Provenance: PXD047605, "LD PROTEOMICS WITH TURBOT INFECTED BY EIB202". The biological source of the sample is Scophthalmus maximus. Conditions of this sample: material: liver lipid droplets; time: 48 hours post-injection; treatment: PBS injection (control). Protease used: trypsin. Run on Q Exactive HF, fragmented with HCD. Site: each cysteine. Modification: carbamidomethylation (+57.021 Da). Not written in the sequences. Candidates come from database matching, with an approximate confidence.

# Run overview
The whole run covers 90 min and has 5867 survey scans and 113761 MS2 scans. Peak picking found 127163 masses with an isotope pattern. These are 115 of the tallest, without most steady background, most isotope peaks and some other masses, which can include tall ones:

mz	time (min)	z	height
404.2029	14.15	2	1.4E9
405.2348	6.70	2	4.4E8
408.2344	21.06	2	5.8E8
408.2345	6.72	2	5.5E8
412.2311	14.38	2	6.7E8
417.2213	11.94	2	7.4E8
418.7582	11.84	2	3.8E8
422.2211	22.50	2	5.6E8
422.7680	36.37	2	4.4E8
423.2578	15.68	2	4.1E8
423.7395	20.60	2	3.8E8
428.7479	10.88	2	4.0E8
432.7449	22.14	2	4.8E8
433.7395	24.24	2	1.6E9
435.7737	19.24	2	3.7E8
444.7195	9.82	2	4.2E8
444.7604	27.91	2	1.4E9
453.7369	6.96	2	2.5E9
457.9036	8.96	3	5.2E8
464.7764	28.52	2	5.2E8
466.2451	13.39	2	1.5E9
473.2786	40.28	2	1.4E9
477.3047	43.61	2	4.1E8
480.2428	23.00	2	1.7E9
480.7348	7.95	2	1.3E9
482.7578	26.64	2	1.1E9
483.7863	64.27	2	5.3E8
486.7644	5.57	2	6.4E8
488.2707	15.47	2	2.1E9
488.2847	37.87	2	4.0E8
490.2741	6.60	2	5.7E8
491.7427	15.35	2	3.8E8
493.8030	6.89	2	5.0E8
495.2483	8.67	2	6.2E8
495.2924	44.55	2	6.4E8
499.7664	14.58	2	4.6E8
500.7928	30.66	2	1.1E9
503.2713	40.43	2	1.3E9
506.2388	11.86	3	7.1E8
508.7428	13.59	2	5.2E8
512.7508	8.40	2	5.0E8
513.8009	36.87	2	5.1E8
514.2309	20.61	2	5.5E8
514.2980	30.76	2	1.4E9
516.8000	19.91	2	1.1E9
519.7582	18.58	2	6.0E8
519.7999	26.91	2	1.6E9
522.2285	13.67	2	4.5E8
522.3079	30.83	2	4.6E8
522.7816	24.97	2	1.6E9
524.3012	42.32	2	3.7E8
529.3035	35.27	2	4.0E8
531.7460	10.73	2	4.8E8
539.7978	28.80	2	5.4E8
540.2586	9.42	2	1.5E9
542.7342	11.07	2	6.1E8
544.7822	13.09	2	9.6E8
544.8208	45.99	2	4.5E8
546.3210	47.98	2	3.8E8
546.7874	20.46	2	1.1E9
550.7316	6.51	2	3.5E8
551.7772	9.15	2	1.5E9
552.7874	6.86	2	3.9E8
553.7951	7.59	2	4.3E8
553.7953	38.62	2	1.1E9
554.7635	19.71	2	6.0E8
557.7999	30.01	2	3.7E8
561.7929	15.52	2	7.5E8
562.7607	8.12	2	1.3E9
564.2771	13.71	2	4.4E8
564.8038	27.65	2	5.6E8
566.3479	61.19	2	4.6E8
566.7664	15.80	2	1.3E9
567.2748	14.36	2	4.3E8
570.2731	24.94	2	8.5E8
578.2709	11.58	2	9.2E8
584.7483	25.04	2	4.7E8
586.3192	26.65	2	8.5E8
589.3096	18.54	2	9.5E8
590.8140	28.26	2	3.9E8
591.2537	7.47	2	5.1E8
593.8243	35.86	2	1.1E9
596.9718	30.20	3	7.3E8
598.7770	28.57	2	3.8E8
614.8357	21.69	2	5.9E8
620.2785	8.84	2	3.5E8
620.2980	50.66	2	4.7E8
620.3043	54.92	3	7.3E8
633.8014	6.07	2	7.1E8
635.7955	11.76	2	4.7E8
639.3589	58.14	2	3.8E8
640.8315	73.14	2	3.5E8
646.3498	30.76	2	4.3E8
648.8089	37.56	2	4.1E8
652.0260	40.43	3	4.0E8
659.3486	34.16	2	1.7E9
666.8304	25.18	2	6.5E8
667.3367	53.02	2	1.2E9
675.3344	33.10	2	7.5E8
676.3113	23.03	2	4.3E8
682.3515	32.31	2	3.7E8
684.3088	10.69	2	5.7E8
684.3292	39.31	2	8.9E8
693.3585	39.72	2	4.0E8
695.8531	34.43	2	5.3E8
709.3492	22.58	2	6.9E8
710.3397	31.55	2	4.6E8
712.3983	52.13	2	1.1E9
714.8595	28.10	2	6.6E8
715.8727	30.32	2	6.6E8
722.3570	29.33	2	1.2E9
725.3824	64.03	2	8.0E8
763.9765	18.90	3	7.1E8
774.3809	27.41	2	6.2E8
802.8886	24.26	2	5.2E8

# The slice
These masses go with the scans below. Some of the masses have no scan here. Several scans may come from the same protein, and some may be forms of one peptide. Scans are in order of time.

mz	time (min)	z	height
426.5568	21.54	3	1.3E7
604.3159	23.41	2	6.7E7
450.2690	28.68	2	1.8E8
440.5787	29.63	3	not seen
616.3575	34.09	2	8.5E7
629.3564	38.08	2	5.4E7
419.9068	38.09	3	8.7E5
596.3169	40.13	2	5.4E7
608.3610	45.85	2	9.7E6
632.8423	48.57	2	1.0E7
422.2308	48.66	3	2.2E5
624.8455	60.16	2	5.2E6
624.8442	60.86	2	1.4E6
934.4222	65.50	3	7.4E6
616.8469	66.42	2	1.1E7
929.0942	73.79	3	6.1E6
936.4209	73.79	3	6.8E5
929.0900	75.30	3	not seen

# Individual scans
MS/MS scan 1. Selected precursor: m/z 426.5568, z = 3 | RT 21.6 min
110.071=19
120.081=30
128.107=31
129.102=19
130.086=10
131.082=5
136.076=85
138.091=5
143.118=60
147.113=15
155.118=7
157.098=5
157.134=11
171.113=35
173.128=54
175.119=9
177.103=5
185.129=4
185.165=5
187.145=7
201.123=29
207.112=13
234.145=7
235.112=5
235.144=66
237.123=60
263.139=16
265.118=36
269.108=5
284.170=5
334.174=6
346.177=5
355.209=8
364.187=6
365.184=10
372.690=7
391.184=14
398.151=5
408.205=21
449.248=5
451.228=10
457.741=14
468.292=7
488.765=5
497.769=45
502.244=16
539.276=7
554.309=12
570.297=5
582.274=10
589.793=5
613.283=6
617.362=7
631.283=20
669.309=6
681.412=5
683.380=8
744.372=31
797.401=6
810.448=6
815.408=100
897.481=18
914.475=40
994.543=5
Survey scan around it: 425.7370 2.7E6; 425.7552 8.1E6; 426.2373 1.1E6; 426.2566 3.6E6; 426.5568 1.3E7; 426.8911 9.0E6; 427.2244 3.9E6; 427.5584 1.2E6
Best candidate: VTYVALEHMSK
Match probability: 99%
Alternatives: -
Annotated peaks: 147.11: y1, 234.15: y2, 365.18: y3, 502.24: y4, 631.28: y5, 744.37: y6, 372.69: y6^2, 815.41: y7, 408.21: y7^2, 914.48: y8, 457.74: y8^2, 539.28: y9^2, 589.79: y10^2, 201.12: b2, 364.19: b3, 129.10: y1-H2O, 130.09: y1-NH3, 613.28: y5-H2O, 797.40: y7-H2O, 346.18: b3-H2O, 173.13: a2, 143.12: VA-CO internal, 157.13: AL-CO internal, 171.11: VA internal, 185.13: AL internal, 235.14: YV-CO internal, 237.12: TY-CO internal, 263.14: YV internal, 265.12: TY internal, 269.11: HM internal, 334.17: YVA internal, 398.15: EHM internal, 451.23: ALEH internal, 110.07: Imm-H, 136.08: Imm-Y

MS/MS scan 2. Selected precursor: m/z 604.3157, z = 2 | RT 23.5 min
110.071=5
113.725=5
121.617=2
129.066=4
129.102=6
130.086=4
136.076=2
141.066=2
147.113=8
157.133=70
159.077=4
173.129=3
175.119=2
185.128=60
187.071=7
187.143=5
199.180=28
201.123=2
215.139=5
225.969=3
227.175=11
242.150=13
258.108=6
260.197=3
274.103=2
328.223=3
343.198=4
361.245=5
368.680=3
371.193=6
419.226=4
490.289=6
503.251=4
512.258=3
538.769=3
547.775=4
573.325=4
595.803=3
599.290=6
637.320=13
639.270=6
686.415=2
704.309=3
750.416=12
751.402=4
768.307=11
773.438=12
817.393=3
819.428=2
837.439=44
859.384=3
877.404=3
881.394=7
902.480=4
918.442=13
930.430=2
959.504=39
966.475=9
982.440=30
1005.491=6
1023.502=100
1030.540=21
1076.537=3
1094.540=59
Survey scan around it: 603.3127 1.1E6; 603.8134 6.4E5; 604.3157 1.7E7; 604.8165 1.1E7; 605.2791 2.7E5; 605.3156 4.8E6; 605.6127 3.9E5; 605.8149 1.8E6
Best candidate: IAGESLM[Oxidation]ETLK
Match probability: 99%
Alternatives: -
Annotated peaks: 147.11: y1, 260.20: y2, 361.25: y3, 490.29: y4, 637.32: y5, 750.42: y6, 837.44: y7, 419.23: y7^2, 966.48: y8, 1023.50: y9, 512.26: y9^2, 1094.54: y10, 547.78: y10^2, 185.13: b2, 242.15: b3, 371.19: b4, 129.10: y1-H2O, 130.09: y1-NH3, 573.33: y5-CH4SO, 773.44: y7-CH4SO, 819.43: y7-H2O, 902.48: y8-CH4SO, 959.50: y9-CH4SO, 1005.49: y9-H2O, 503.25: y9-H2O^2, 1030.54: y10-CH4SO, 1076.54: y10-H2O, 538.77: y10-H2O^2, 930.43: b9-H2O, 157.13: a2, 343.20: a4, 595.80: parent-NH3^2, 129.07: AG internal, 159.08: GE-CO internal, 173.13: SL-CO internal, 187.07: GE internal, 187.14: TL-CO internal, 201.12: SL internal, 215.14: TL internal, 258.11: AGE internal, 274.10: GES internal
Likely interfering peptide: LITLEDEM[Oxidation]TK/2 at m/z 604.81, with 227.18: b2, 328.22: b3, 639.27: y5, 768.31: y6, 881.39: y7, 982.44: y8

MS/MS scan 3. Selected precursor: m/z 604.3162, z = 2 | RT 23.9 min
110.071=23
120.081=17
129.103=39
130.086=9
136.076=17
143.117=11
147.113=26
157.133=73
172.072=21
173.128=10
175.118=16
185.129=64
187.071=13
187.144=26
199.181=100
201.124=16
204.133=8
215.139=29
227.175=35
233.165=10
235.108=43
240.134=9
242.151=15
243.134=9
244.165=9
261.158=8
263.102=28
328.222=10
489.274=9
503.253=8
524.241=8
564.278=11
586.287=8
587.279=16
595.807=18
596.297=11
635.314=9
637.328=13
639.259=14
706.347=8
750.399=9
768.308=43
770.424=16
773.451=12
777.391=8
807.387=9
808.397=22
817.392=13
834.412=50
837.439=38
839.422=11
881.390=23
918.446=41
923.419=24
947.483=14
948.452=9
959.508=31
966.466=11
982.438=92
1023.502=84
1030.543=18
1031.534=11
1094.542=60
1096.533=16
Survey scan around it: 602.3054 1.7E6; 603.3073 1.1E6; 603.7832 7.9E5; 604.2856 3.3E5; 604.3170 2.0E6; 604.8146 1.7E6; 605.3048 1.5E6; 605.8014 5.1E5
The same precursor as scan 2 and at about the same time. Shared peaks include that scan's b2, b3, y1, y5, y6, y7, y9 and y10.
Best candidate: IAGESLM[Oxidation]ETLK
Match probability: 99%
Alternatives: -
Annotated peaks: 147.11: y1, 637.33: y5, 750.40: y6, 837.44: y7, 1023.50: y9, 1094.54: y10, 185.13: b2, 242.15: b3, 129.10: y1-H2O, 130.09: y1-NH3, 959.51: y9-CH4SO, 503.25: y9-H2O^2, 1030.54: y10-CH4SO, 157.13: a2, 595.81: parent-NH3^2

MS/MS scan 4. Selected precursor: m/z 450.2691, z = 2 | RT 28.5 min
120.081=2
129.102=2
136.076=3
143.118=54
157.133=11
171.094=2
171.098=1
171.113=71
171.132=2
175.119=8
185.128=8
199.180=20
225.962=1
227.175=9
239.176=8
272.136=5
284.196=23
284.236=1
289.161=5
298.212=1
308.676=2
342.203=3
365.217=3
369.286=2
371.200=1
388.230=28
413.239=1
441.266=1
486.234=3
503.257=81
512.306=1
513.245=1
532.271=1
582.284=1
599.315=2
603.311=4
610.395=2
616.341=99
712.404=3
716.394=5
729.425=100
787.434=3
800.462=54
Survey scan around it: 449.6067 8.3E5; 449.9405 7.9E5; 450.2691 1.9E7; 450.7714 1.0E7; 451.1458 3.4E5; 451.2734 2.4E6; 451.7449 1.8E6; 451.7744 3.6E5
Best candidate: VALLDVNR
Match probability: 99%
Alternatives: -
Annotated peaks: 175.12: y1, 289.16: y2, 388.23: y3, 503.26: y4, 616.34: y5, 308.68: y5^2, 729.43: y6, 365.22: y6^2, 800.46: y7, 171.11: b2, 284.20: b3, 512.31: b5, 272.14: y2-NH3, 371.20: y3-NH3, 486.23: y4-NH3, 599.32: y5-NH3, 712.40: y6-NH3, 143.12: a2, 441.27: parent-H2O^2, 157.13: AL-CO internal, 185.13: AL internal, 199.18: LL-CO internal, 227.18: LL internal, 298.21: ALL internal, 342.20: LLD internal, 413.24: ALLD internal

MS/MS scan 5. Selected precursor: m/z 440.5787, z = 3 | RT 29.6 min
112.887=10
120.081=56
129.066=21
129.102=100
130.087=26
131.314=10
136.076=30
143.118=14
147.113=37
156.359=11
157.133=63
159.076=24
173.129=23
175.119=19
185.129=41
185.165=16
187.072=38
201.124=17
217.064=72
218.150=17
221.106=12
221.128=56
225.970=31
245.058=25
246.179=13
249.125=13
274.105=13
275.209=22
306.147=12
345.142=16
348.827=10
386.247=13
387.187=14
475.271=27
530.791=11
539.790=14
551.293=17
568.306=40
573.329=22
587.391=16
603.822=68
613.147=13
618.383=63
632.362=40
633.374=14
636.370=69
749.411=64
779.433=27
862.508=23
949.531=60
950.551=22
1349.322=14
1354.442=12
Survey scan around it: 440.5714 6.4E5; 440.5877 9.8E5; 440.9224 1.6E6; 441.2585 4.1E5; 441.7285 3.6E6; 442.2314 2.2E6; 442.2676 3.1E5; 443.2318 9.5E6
Compared with scan 3, this peptide measures about 112.10 Da heavier. Recurring here: scan 3's b2 and y1. Shifted by that mass: scan 3's y5 to 749.41 (y6 here), y6 to 862.51 (y7 here), y7 to 949.53 (y8 here).
Best candidate: IAGESLMETLKK
Match probability: 99%
Alternatives: -
Annotated peaks: 147.11: y1, 275.21: y2, 618.38: y5, 749.41: y6, 862.51: y7, 949.53: y8, 475.27: y8^2, 539.79: y9^2, 568.31: y10^2, 603.82: y11^2, 185.13: b2, 129.10: y1-H2O, 130.09: y1-NH3, 530.79: y9-H2O^2, 157.13: a2, 274.11: GES internal, 345.14: AGES internal, 387.19: GESL internal

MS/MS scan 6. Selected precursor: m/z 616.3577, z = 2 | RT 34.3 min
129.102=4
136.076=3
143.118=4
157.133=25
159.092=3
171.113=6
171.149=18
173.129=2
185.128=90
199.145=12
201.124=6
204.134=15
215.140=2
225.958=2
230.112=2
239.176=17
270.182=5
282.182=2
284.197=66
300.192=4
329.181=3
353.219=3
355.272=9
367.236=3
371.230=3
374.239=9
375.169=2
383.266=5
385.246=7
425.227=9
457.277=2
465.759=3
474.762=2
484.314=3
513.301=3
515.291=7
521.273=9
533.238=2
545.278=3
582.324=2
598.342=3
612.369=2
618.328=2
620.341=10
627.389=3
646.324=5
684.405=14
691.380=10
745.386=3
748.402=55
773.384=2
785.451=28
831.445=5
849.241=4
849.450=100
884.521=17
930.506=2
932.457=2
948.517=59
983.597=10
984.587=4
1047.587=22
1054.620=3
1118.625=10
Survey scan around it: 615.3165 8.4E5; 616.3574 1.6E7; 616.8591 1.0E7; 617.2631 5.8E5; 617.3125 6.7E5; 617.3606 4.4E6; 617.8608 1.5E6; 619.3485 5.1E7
Best candidate: IAVVTGAVM[Oxidation]GIGK
Match probability: 99%
Alternatives: -
Annotated peaks: 204.13: y2, 374.24: y4, 521.27: y5, 620.34: y6, 691.38: y7, 748.40: y8, 849.45: y9, 425.23: y9^2, 948.52: y10, 474.76: y10^2, 1047.59: y11, 1118.63: y12, 185.13: b2, 284.20: b3, 383.27: b4, 484.31: b5, 612.37: b7, 129.10: y1-H2O, 300.19: y3-NH3, 457.28: y5-CH4SO, 684.41: y8-CH4SO, 785.45: y9-CH4SO, 831.45: y9-H2O, 884.52: y10-CH4SO, 930.51: y10-H2O, 465.76: y10-H2O^2, 515.29: y11-H2O^2, 1054.62: y12-CH4SO, 157.13: a2, 355.27: a4, 143.12: AV-CO internal, 171.11: AV internal, 171.15: VV-CO internal, 173.13: VT-CO internal, 199.15: VV internal, 201.12: VT internal, 230.11: TGA internal, 270.18: AVV internal, 329.18: VTGA internal, 371.23: AVVT internal, 375.17: GAVM[Oxidation] internal

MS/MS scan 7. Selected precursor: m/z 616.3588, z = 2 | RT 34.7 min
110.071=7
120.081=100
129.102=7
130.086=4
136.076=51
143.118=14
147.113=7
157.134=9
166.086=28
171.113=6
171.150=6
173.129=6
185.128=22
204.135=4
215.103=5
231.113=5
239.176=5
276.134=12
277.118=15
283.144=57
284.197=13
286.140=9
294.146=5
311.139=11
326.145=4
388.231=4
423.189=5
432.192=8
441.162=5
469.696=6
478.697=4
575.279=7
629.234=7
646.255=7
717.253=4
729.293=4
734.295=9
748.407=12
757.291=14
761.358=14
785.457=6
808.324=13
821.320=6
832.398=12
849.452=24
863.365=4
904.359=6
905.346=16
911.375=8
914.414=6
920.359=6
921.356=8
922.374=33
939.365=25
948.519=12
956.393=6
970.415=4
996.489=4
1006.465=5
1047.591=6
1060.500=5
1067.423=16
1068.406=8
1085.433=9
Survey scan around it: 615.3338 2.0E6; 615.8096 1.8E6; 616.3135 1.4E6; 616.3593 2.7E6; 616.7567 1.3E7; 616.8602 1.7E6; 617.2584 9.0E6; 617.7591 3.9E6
Same precursor as scan 6 and at about the same time. The peaks in common include that scan's b2, b3, y2, y8, y9, y10 and y11.
Best candidate: IAVVTGAVM[Oxidation]GIGK
Match probability: 90%
Alternatives: -
Annotated peaks: 147.11: y1, 204.14: y2, 748.41: y8, 849.45: y9, 948.52: y10, 1047.59: y11, 185.13: b2, 284.20: b3, 129.10: y1-H2O, 130.09: y1-NH3, 785.46: y9-CH4SO, 157.13: a2
Likely interfering peptide: VDALAWSPESR/2 at m/z 615.81, with 215.10: b2, 286.14: b3, 575.28: y5, 761.36: y6, 832.40: y7

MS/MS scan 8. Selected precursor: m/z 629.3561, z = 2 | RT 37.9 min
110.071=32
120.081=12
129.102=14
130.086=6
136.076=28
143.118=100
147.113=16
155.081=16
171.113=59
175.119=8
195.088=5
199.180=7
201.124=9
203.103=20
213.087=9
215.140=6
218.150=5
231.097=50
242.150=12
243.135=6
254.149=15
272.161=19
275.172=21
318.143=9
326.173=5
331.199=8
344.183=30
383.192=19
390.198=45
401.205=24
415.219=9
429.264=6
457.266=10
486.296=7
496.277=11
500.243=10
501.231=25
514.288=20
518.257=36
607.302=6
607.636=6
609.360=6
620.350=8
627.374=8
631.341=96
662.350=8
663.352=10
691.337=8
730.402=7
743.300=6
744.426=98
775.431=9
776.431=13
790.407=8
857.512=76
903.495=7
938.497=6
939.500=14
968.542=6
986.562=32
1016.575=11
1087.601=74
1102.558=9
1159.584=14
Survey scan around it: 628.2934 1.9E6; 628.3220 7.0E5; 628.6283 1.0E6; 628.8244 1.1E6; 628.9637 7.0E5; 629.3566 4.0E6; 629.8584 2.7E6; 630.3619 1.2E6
Best candidate: AVTELLLQN[Deamidated]GAK
Match probability: 99%
Alternatives: -
Annotated peaks: 147.11: y1, 218.15: y2, 275.17: y3, 390.20: y4, 518.26: y5, 631.34: y6, 744.43: y7, 857.51: y8, 986.56: y9, 1087.60: y10, 171.11: b2, 272.16: b3, 401.21: b4, 514.29: b5, 627.37: b6, 129.10: y1-H2O, 130.09: y1-NH3, 201.12: y2-NH3, 501.23: y5-NH3, 968.54: y9-H2O, 254.15: b3-H2O, 383.19: b4-H2O, 496.28: b5-H2O, 609.36: b6-H2O, 143.12: a2, 486.30: a5, 620.35: parent-H2O^2, 203.10: TE-CO internal, 213.09: TE-H2O internal, 215.14: EL-CO internal, 231.10: TE internal, 242.15: LQ internal, 243.14: EL internal, 326.17: TEL-H2O internal, 344.18: TEL internal, 457.27: TELL internal

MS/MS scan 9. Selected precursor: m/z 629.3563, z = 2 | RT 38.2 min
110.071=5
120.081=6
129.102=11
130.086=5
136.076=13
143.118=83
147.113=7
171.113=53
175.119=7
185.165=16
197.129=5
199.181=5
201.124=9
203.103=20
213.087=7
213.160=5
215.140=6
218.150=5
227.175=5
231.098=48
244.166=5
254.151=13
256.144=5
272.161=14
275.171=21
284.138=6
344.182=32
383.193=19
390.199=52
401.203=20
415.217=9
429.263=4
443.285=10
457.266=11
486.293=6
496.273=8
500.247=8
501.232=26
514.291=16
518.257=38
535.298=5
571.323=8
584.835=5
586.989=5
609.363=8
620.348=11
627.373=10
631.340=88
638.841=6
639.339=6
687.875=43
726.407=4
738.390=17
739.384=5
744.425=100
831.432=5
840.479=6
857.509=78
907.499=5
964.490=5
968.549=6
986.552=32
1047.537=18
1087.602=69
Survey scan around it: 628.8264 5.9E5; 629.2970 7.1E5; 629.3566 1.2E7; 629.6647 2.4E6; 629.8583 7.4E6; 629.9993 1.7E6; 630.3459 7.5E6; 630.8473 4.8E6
Same precursor as scan 8 and at about the same time. The peaks in common include scan 8's y3, y4, y5, y6, y7, y8, y9 and y10.
Best candidate: AVTELLLQN[Deamidated]GAK
Match probability: 99%
Alternatives: -
Annotated peaks: 147.11: y1, 218.15: y2, 275.17: y3, 390.20: y4, 518.26: y5, 631.34: y6, 744.43: y7, 857.51: y8, 429.26: y8^2, 986.55: y9, 1087.60: y10, 171.11: b2, 272.16: b3, 401.20: b4, 514.29: b5, 627.37: b6, 129.10: y1-H2O, 130.09: y1-NH3, 201.12: y2-NH3, 501.23: y5-NH3, 840.48: y8-NH3, 968.55: y9-H2O, 535.30: y10-H2O^2, 584.84: y11-H2O^2, 254.15: b3-H2O, 383.19: b4-H2O, 496.27: b5-H2O, 609.36: b6-H2O, 143.12: a2, 244.17: a3, 486.29: a5, 620.35: parent-H2O^2, 199.18: LL-CO internal, 203.10: TE-CO internal, 213.09: TE-H2O internal, 227.18: LL internal, 231.10: TE internal, 344.18: TEL internal, 457.27: TELL internal

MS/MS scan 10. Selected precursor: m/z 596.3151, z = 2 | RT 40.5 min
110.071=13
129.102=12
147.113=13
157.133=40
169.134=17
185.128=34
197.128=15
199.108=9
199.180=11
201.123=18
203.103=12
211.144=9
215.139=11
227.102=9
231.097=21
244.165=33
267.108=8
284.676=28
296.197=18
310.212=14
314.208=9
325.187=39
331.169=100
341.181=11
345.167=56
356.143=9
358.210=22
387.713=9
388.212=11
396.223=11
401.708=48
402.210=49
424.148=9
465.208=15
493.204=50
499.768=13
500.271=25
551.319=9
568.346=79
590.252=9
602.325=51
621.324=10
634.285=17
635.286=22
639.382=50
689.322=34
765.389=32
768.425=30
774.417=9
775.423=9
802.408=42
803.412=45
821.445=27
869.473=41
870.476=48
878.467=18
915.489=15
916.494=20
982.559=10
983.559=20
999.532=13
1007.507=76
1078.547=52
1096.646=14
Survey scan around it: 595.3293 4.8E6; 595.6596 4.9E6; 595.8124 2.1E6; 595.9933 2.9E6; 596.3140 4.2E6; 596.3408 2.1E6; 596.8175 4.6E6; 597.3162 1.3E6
Against scan 2, the neutral mass is about 16.00 Da lighter. Shared peaks include that scan's b2 and y1. Shifted by that mass: that scan's y5 to 621.32, y7 to 821.45, y9 to 1007.51, y10 to 1078.55.
Best candidate: IAGESLMETLK
Match probability: 90%
Alternatives: -
Annotated peaks: 147.11: y1, 621.32: y5, 821.45: y7, 1007.51: y9, 1078.55: y10, 185.13: b2, 129.10: y1-H2O, 157.13: a2

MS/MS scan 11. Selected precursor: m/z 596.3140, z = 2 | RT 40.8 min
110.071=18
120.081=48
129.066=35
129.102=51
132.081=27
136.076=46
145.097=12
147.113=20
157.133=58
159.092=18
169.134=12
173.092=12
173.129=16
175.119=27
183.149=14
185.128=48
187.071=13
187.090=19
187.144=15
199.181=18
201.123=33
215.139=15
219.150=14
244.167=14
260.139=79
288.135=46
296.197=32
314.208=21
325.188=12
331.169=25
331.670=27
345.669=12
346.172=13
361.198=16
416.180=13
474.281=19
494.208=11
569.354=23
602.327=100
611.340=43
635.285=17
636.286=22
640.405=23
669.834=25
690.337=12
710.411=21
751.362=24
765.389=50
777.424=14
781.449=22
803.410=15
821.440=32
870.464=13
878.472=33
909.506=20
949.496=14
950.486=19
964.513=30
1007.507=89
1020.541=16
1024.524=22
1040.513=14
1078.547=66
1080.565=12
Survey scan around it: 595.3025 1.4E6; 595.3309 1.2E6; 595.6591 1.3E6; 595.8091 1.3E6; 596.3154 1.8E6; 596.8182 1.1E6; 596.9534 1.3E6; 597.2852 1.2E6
The same precursor as scan 10 and at about the same time. Shared peaks include scan 10's b2, y1, y7, y9 and y10.
Best candidate: IAGESLMETLK
Match probability: 90%
Alternatives: -
Annotated peaks: 147.11: y1, 821.44: y7, 950.49: y8, 1007.51: y9, 1078.55: y10, 185.13: b2, 129.10: y1-H2O, 157.13: a2

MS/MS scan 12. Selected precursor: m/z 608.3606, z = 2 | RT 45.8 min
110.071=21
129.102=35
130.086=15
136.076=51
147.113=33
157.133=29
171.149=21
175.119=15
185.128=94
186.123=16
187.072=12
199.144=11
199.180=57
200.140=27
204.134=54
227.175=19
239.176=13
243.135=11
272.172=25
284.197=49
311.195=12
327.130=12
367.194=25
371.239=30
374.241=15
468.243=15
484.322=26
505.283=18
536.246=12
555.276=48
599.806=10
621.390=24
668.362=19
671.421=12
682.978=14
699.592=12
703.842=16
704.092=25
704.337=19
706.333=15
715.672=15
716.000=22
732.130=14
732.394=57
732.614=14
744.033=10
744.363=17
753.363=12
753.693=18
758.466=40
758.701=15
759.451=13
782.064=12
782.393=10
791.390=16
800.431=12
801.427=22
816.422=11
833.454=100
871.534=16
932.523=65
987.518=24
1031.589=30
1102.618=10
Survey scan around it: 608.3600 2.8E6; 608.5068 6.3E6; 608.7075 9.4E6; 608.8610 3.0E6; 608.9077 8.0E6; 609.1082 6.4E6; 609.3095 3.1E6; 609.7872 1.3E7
Relative to scan 6, this peptide measures about 15.99 Da lighter. Recurring here: that scan's b2, b3, y2 and y4. Shifted by that mass: scan 6's y5 to 505.28, y9 to 833.45, y10 to 932.52, y11 to 1031.59, y12 to 1102.62.
Best candidate: IAVVTGAVMGIGK
Match probability: 99%
Alternatives: -
Annotated peaks: 147.11: y1, 204.13: y2, 374.24: y4, 505.28: y5, 833.45: y9, 932.52: y10, 1031.59: y11, 1102.62: y12, 185.13: b2, 284.20: b3, 129.10: y1-H2O, 130.09: y1-NH3, 186.12: y2-H2O, 816.42: y9-NH3, 157.13: a2

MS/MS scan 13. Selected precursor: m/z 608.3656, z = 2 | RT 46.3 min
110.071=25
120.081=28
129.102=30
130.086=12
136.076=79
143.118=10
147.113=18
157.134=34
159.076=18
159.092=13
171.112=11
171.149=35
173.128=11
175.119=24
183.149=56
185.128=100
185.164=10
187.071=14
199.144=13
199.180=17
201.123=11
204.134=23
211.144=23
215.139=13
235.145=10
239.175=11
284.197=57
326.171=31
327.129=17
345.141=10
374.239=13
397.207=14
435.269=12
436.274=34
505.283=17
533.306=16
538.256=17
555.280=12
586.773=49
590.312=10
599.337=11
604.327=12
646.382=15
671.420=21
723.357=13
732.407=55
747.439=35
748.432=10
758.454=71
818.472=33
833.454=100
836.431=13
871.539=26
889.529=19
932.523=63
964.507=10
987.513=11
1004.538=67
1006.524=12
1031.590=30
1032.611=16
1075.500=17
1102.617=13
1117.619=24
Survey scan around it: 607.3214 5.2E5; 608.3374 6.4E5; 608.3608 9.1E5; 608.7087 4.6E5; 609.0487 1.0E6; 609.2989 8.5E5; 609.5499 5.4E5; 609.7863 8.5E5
Same precursor as scan 12 and at about the same time. The peaks in common include that scan's b3, y1, y2, y4, y5, y9, y10 and y11.
Best candidate: IAVVTGAVMGIGK
Match probability: 90%
Alternatives: -
Annotated peaks: 147.11: y1, 204.13: y2, 374.24: y4, 505.28: y5, 732.41: y8, 833.45: y9, 932.52: y10, 1031.59: y11, 185.13: b2, 284.20: b3, 129.10: y1-H2O, 130.09: y1-NH3, 157.13: a2

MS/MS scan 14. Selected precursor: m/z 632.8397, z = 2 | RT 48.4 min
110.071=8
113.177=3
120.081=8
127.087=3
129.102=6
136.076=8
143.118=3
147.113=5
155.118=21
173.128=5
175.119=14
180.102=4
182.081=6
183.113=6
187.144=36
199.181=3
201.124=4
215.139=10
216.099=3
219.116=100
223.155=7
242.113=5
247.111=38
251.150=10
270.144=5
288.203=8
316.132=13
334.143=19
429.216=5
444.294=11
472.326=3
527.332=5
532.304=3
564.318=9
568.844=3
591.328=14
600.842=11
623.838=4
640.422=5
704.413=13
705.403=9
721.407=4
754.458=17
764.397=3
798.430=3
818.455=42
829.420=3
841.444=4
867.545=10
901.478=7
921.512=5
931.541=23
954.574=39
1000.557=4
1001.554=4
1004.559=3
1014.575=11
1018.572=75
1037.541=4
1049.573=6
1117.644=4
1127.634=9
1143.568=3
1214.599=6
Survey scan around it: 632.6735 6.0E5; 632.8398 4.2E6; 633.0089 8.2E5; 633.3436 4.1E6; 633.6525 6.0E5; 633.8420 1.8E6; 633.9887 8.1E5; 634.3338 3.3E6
Best candidate: M[Oxidation]VSINLM[Oxidation]GVIR
Match probability: 99%
Alternatives: -
Annotated peaks: 175.12: y1, 288.20: y2, 444.29: y4, 591.33: y5, 704.41: y6, 818.46: y7, 931.54: y8, 1018.57: y9, 1117.64: y10, 247.11: b2, 334.14: b3, 527.33: y5-CH4SO, 754.46: y7-CH4SO, 867.55: y8-CH4SO, 954.57: y9-CH4SO, 1000.56: y9-H2O, 1001.55: y9-NH3, 183.11: b2-CH4SO, 270.14: b3-CH4SO, 316.13: b3-H2O, 429.22: b4-H2O, 219.12: a2, 600.84: parent-CH4SO^2, 623.84: parent-H2O^2, 173.13: SI-CO internal, 201.12: SI internal

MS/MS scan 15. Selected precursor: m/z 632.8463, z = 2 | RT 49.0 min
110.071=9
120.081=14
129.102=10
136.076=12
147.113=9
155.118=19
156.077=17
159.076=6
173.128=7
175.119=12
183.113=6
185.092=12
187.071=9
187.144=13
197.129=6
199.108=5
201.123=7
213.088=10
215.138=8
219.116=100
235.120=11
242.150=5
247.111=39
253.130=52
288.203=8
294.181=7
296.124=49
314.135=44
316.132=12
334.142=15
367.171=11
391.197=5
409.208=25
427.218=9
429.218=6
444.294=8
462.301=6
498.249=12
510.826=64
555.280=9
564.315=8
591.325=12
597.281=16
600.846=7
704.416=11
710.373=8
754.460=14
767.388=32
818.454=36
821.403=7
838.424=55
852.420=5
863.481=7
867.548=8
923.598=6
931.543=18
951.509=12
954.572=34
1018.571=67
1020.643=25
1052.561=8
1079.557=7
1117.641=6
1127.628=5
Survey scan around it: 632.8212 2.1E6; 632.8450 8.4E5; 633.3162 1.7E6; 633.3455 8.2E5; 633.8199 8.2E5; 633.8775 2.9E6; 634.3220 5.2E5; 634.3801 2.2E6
Same precursor as scan 14. The peaks in common include scan 14's y2, y4, y5, y6, y7, y8, y9 and y10.
Best candidate: M[Oxidation]VSINLM[Oxidation]GVIR
Match probability: 90%
Alternatives: -
Annotated peaks: 175.12: y1, 288.20: y2, 444.29: y4, 591.33: y5, 704.42: y6, 818.45: y7, 931.54: y8, 1018.57: y9, 1117.64: y10, 247.11: b2, 334.14: b3, 754.46: y7-CH4SO, 867.55: y8-CH4SO, 954.57: y9-CH4SO, 183.11: b2-CH4SO, 316.13: b3-H2O, 429.22: b4-H2O, 219.12: a2, 600.85: parent-CH4SO^2

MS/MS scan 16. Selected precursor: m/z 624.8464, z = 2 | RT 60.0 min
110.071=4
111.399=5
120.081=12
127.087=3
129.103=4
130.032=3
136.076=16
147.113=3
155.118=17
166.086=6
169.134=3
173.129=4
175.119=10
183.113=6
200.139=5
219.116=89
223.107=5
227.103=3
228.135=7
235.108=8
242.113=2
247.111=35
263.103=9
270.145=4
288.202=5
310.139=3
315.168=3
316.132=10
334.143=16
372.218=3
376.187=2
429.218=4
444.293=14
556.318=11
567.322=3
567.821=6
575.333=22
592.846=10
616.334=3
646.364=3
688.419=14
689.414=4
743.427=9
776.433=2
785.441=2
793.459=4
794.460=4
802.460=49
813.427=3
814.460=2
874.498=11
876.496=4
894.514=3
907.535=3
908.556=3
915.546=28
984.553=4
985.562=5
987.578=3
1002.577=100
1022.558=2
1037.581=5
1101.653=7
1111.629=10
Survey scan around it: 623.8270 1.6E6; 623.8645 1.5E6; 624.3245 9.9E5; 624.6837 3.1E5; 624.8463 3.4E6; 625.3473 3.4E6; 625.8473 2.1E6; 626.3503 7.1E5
Compared with scan 14, the neutral mass is about 15.99 Da lighter. Shared peaks include scan 14's b2, b3, y1, y2 and y4. Moved by the same mass: that scan's y5 to 575.33, y6 to 688.42, y7 to 802.46, y8 to 915.55, y9 to 1002.58.
Best candidate: M[Oxidation]VSINLMGVIR
Match probability: 99%
Alternatives: -
Annotated peaks: 175.12: y1, 288.20: y2, 444.29: y4, 575.33: y5, 688.42: y6, 802.46: y7, 915.55: y8, 1002.58: y9, 1101.65: y10, 247.11: b2, 334.14: b3, 785.44: y7-NH3, 183.11: b2-CH4SO, 270.15: b3-CH4SO, 316.13: b3-H2O, 429.22: b4-H2O, 219.12: a2, 592.85: parent-CH4SO^2, 616.33: parent-NH3^2, 200.14: IN-CO internal, 228.14: IN internal, 315.17: SIN internal

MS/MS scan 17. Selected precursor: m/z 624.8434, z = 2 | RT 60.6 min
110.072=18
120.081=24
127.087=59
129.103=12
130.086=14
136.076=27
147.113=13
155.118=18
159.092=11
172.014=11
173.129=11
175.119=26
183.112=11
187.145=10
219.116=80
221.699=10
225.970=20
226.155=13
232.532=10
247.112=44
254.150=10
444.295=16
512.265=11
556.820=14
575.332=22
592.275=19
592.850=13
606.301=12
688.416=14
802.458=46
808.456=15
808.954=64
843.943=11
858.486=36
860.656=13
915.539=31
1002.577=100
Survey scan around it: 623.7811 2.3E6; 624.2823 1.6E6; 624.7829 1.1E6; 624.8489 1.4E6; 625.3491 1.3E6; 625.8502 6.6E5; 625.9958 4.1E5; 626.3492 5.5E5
Same precursor as scan 16. Shared peaks include that scan's b2, y1, y4, y5, y6, y7, y8 and y9.
Best candidate: M[Oxidation]VSINLMGVIR
Match probability: 99%
Alternatives: -
Annotated peaks: 175.12: y1, 444.30: y4, 575.33: y5, 688.42: y6, 802.46: y7, 915.54: y8, 1002.58: y9, 247.11: b2, 183.11: b2-CH4SO, 219.12: a2

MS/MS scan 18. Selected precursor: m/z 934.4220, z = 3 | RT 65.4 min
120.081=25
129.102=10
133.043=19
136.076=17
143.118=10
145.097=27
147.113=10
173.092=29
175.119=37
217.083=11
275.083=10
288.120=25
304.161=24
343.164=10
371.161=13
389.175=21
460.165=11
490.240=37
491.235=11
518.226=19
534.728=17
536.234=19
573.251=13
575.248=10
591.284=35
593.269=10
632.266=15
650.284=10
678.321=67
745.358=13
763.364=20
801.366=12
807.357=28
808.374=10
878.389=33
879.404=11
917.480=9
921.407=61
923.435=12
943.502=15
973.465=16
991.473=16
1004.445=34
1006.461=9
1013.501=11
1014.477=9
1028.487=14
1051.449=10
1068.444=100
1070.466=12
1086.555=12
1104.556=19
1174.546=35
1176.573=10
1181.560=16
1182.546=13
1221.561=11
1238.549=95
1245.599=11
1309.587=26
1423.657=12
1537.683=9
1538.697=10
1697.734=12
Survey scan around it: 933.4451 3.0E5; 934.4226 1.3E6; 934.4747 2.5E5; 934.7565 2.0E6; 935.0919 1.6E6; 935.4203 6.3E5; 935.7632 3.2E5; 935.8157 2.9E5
Best candidate: TADTFGGIDILCNNAGIM[Oxidation]NESTWER
Match probability: 99%
Alternatives: -
Annotated peaks: 175.12: y1, 304.16: y2, 490.24: y3, 591.28: y4, 678.32: y5, 807.36: y6, 921.41: y7, 1068.44: y8, 534.73: y8^2, 1238.55: y10, 1309.59: y11, 1537.68: y13, 173.09: b2, 288.12: b3, 536.23: b5, 650.28: b7, 763.36: b8, 878.39: b9, 991.47: b10, 1104.56: b11, 1004.45: y8-CH4SO, 1174.55: y10-CH4SO, 371.16: b4-H2O, 518.23: b5-H2O, 575.25: b6-H2O, 632.27: b7-H2O, 745.36: b8-H2O, 973.47: b10-H2O, 1086.56: b11-H2O, 145.10: a2, 217.08: DT internal, 275.08: CN internal, 343.16: GGID internal, 460.17: CNNA internal, 120.08: Imm-F, 133.04: Imm-C(cam), 1538.70: y13 isotope

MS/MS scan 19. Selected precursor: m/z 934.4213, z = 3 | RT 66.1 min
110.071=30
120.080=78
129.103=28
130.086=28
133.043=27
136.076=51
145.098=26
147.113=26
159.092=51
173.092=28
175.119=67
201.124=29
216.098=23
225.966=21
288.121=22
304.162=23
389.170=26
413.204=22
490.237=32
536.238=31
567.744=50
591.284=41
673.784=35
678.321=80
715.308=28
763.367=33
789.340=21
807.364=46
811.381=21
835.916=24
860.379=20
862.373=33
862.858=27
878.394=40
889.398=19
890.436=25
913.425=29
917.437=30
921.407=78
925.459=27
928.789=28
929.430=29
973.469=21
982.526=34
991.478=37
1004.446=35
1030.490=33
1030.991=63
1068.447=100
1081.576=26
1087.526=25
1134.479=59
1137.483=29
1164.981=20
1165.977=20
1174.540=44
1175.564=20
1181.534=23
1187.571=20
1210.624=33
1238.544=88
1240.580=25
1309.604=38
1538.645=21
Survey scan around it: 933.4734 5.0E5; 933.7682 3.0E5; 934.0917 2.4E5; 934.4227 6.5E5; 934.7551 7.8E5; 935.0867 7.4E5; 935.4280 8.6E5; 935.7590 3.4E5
Same precursor as scan 18. The peaks in common include scan 18's y3, y4, y5, y6, y7, y8, y10 and y11.
Best candidate: TADTFGGIDILCNNAGIM[Oxidation]NESTWER
Match probability: 99%
Alternatives: -
Annotated peaks: 175.12: y1, 304.16: y2, 490.24: y3, 591.28: y4, 678.32: y5, 807.36: y6, 921.41: y7, 1068.45: y8, 1181.53: y9, 1238.54: y10, 1309.60: y11, 173.09: b2, 288.12: b3, 389.17: b4, 536.24: b5, 763.37: b8, 878.39: b9, 991.48: b10, 1004.45: y8-CH4SO, 860.38: b9-H2O, 973.47: b10-H2O, 145.10: a2, 120.08: Imm-F, 133.04: Imm-C(cam), 159.09: Imm-W

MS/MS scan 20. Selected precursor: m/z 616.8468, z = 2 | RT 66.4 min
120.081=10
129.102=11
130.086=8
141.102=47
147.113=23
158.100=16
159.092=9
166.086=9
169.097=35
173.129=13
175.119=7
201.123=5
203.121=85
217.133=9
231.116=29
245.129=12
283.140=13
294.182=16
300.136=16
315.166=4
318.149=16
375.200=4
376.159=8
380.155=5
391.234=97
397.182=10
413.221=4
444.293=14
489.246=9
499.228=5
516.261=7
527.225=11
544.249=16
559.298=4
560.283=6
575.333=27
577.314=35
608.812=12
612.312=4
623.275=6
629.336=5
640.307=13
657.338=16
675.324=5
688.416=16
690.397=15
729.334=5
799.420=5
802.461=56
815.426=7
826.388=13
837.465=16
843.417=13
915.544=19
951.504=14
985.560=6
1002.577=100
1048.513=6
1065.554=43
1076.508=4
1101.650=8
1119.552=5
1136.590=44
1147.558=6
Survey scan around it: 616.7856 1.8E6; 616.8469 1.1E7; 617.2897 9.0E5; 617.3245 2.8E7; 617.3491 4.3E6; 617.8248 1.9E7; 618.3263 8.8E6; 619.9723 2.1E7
Against scan 17, the neutral mass is about 15.99 Da lighter. Shared peaks include scan 17's y1, y4, y5, y6, y7, y8 and y9. Moved by the same mass: that scan's b2 to 231.12.
Best candidate: MVSINLMGVIR
Match probability: 99%
Alternatives: -
Annotated peaks: 175.12: y1, 444.29: y4, 575.33: y5, 688.42: y6, 802.46: y7, 915.54: y8, 1002.58: y9, 1101.65: y10, 231.12: b2, 318.15: b3, 300.14: b3-H2O, 413.22: b4-H2O, 203.12: a2, 315.17: SIN internal

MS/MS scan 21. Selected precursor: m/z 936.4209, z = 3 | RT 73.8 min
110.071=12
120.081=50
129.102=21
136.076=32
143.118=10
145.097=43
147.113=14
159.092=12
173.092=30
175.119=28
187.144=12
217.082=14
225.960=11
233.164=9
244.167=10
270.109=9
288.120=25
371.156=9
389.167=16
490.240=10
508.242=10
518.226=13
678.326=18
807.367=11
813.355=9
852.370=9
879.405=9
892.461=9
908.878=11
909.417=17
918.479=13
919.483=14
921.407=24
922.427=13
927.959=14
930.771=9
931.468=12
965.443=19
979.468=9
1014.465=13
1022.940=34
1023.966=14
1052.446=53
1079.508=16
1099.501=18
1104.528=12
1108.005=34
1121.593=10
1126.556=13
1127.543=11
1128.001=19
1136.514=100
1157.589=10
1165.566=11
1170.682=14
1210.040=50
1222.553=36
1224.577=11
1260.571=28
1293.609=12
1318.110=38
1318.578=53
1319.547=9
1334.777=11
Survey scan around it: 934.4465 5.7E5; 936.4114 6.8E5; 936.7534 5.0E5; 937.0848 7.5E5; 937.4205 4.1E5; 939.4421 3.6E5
Best candidate: no confident match

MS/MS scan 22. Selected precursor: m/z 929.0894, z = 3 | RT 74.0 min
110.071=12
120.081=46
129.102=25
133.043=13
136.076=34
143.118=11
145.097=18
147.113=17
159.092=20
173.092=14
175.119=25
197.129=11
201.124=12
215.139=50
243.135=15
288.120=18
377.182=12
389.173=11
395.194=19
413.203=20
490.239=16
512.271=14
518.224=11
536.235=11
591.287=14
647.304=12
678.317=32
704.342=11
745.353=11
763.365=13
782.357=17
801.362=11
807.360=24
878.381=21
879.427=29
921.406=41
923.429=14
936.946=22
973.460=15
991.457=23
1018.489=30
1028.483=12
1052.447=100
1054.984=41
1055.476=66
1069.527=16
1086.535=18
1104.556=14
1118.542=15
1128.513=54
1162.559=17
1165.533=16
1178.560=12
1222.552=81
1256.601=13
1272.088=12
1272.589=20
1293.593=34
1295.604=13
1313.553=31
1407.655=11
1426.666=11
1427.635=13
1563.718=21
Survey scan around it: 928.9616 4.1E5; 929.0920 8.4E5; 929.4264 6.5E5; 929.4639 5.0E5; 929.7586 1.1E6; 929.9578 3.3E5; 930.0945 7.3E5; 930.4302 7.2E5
Compared with scan 19, this peptide measures about 16.00 Da lighter. The peaks in common include that scan's b9, b10, y1, y3, y4, y5, y6 and y7. Moved by the same mass: that scan's y8 to 1052.45, y9 to 1165.53, y10 to 1222.55, y11 to 1293.59.
Best candidate: TADTFGGIDILCNNAGIMNESTWER
Match probability: 99%
Alternatives: -
Annotated peaks: 175.12: y1, 490.24: y3, 591.29: y4, 678.32: y5, 807.36: y6, 921.41: y7, 1052.45: y8, 1165.53: y9, 1222.55: y10, 1293.59: y11, 647.30: y11^2, 1407.66: y12, 173.09: b2, 288.12: b3, 389.17: b4, 536.24: b5, 763.37: b8, 878.38: b9, 991.46: b10, 1104.56: b11, 1563.72: b15, 518.22: b5-H2O, 745.35: b8-H2O, 973.46: b10-H2O, 1086.54: b11-H2O, 145.10: a2, 923.43: parent-NH3^3, 120.08: Imm-F, 133.04: Imm-C(cam), 159.09: Imm-W

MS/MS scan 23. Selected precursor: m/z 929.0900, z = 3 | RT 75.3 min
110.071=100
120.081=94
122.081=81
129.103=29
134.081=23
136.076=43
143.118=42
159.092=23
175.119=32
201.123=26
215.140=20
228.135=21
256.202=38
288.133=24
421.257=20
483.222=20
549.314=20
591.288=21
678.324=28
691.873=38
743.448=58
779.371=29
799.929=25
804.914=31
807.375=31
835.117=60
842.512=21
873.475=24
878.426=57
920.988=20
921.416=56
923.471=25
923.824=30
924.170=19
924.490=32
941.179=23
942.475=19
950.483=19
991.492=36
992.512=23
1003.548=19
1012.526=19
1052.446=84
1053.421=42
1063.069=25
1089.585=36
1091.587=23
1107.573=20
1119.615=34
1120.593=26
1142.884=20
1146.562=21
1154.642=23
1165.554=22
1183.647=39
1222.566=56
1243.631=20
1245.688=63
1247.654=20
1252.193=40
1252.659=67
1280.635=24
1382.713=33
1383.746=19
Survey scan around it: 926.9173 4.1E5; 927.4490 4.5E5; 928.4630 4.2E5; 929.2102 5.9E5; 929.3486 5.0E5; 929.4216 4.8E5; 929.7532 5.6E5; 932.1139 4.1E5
Same precursor as scan 22. The peaks in common include scan 22's y1, y4, y5, y6, y7, y8, y9 and y10.
Best candidate: TADTFGGIDILCNNAGIMNESTWER
Match probability: 90%
Alternatives: -
Annotated peaks: 175.12: y1, 591.29: y4, 678.32: y5, 807.38: y6, 921.42: y7, 1052.45: y8, 1165.55: y9, 1222.57: y10, 991.49: b10, 228.14: GGI internal, 120.08: Imm-F, 159.09: Imm-W

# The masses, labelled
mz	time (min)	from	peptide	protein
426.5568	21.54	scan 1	VTYVALEHMSK	15-hydroxyprostaglandin dehydrogenase [NAD(+)] (A0A2U9B7U9)
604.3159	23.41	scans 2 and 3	IAGESLM[Oxidation]ETLK	15-hydroxyprostaglandin dehydrogenase [NAD(+)] (A0A2U9B7U9)
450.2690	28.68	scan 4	VALLDVNR	15-hydroxyprostaglandin dehydrogenase [NAD(+)] (A0A2U9B7U9)
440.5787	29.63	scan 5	IAGESLMETLKK	15-hydroxyprostaglandin dehydrogenase [NAD(+)] (A0A2U9B7U9)
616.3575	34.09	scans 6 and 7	IAVVTGAVM[Oxidation]GIGK	15-hydroxyprostaglandin dehydrogenase [NAD(+)] (A0A2U9B7U9)
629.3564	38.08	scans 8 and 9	AVTELLLQN[Deamidated]GAK	15-hydroxyprostaglandin dehydrogenase [NAD(+)] (A0A2U9B7U9)
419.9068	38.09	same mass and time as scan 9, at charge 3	AVTELLLQN[Deamidated]GAK	15-hydroxyprostaglandin dehydrogenase [NAD(+)] (A0A2U9B7U9)
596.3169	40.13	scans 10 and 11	IAGESLMETLK	15-hydroxyprostaglandin dehydrogenase [NAD(+)] (A0A2U9B7U9)
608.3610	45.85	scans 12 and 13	IAVVTGAVMGIGK	15-hydroxyprostaglandin dehydrogenase [NAD(+)] (A0A2U9B7U9)
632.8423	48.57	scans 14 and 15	M[Oxidation]VSINLM[Oxidation]GVIR	15-hydroxyprostaglandin dehydrogenase [NAD(+)] (A0A2U9B7U9)
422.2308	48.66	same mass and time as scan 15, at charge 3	M[Oxidation]VSINLM[Oxidation]GVIR	15-hydroxyprostaglandin dehydrogenase [NAD(+)] (A0A2U9B7U9)
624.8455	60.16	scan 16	M[Oxidation]VSINLMGVIR	15-hydroxyprostaglandin dehydrogenase [NAD(+)] (A0A2U9B7U9)
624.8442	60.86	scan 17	M[Oxidation]VSINLMGVIR	15-hydroxyprostaglandin dehydrogenase [NAD(+)] (A0A2U9B7U9)
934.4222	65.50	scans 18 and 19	TADTFGGIDILCNNAGIM[Oxidation]NESTWER	15-hydroxyprostaglandin dehydrogenase [NAD(+)] (A0A2U9B7U9)
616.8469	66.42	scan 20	MVSINLMGVIR	15-hydroxyprostaglandin dehydrogenase [NAD(+)] (A0A2U9B7U9)
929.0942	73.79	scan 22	TADTFGGIDILCNNAGIMNESTWER	15-hydroxyprostaglandin dehydrogenase [NAD(+)] (A0A2U9B7U9)
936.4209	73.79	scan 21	unassigned	-
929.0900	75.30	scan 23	TADTFGGIDILCNNAGIMNESTWER	15-hydroxyprostaglandin dehydrogenase [NAD(+)] (A0A2U9B7U9)

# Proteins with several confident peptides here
- Scans 1, 2, 3, 4, 5, 6, 7, 8, 9, 10, 11, 12, 13, 14, 15, 16, 17, 18, 19, 20, 22 and 23: 8 peptides of 15-hydroxyprostaglandin dehydrogenase [NAD(+)] (zgc:56585, A0A2U9B7U9). These scans cover residues 7-51 and 78-124 of its 258 residues.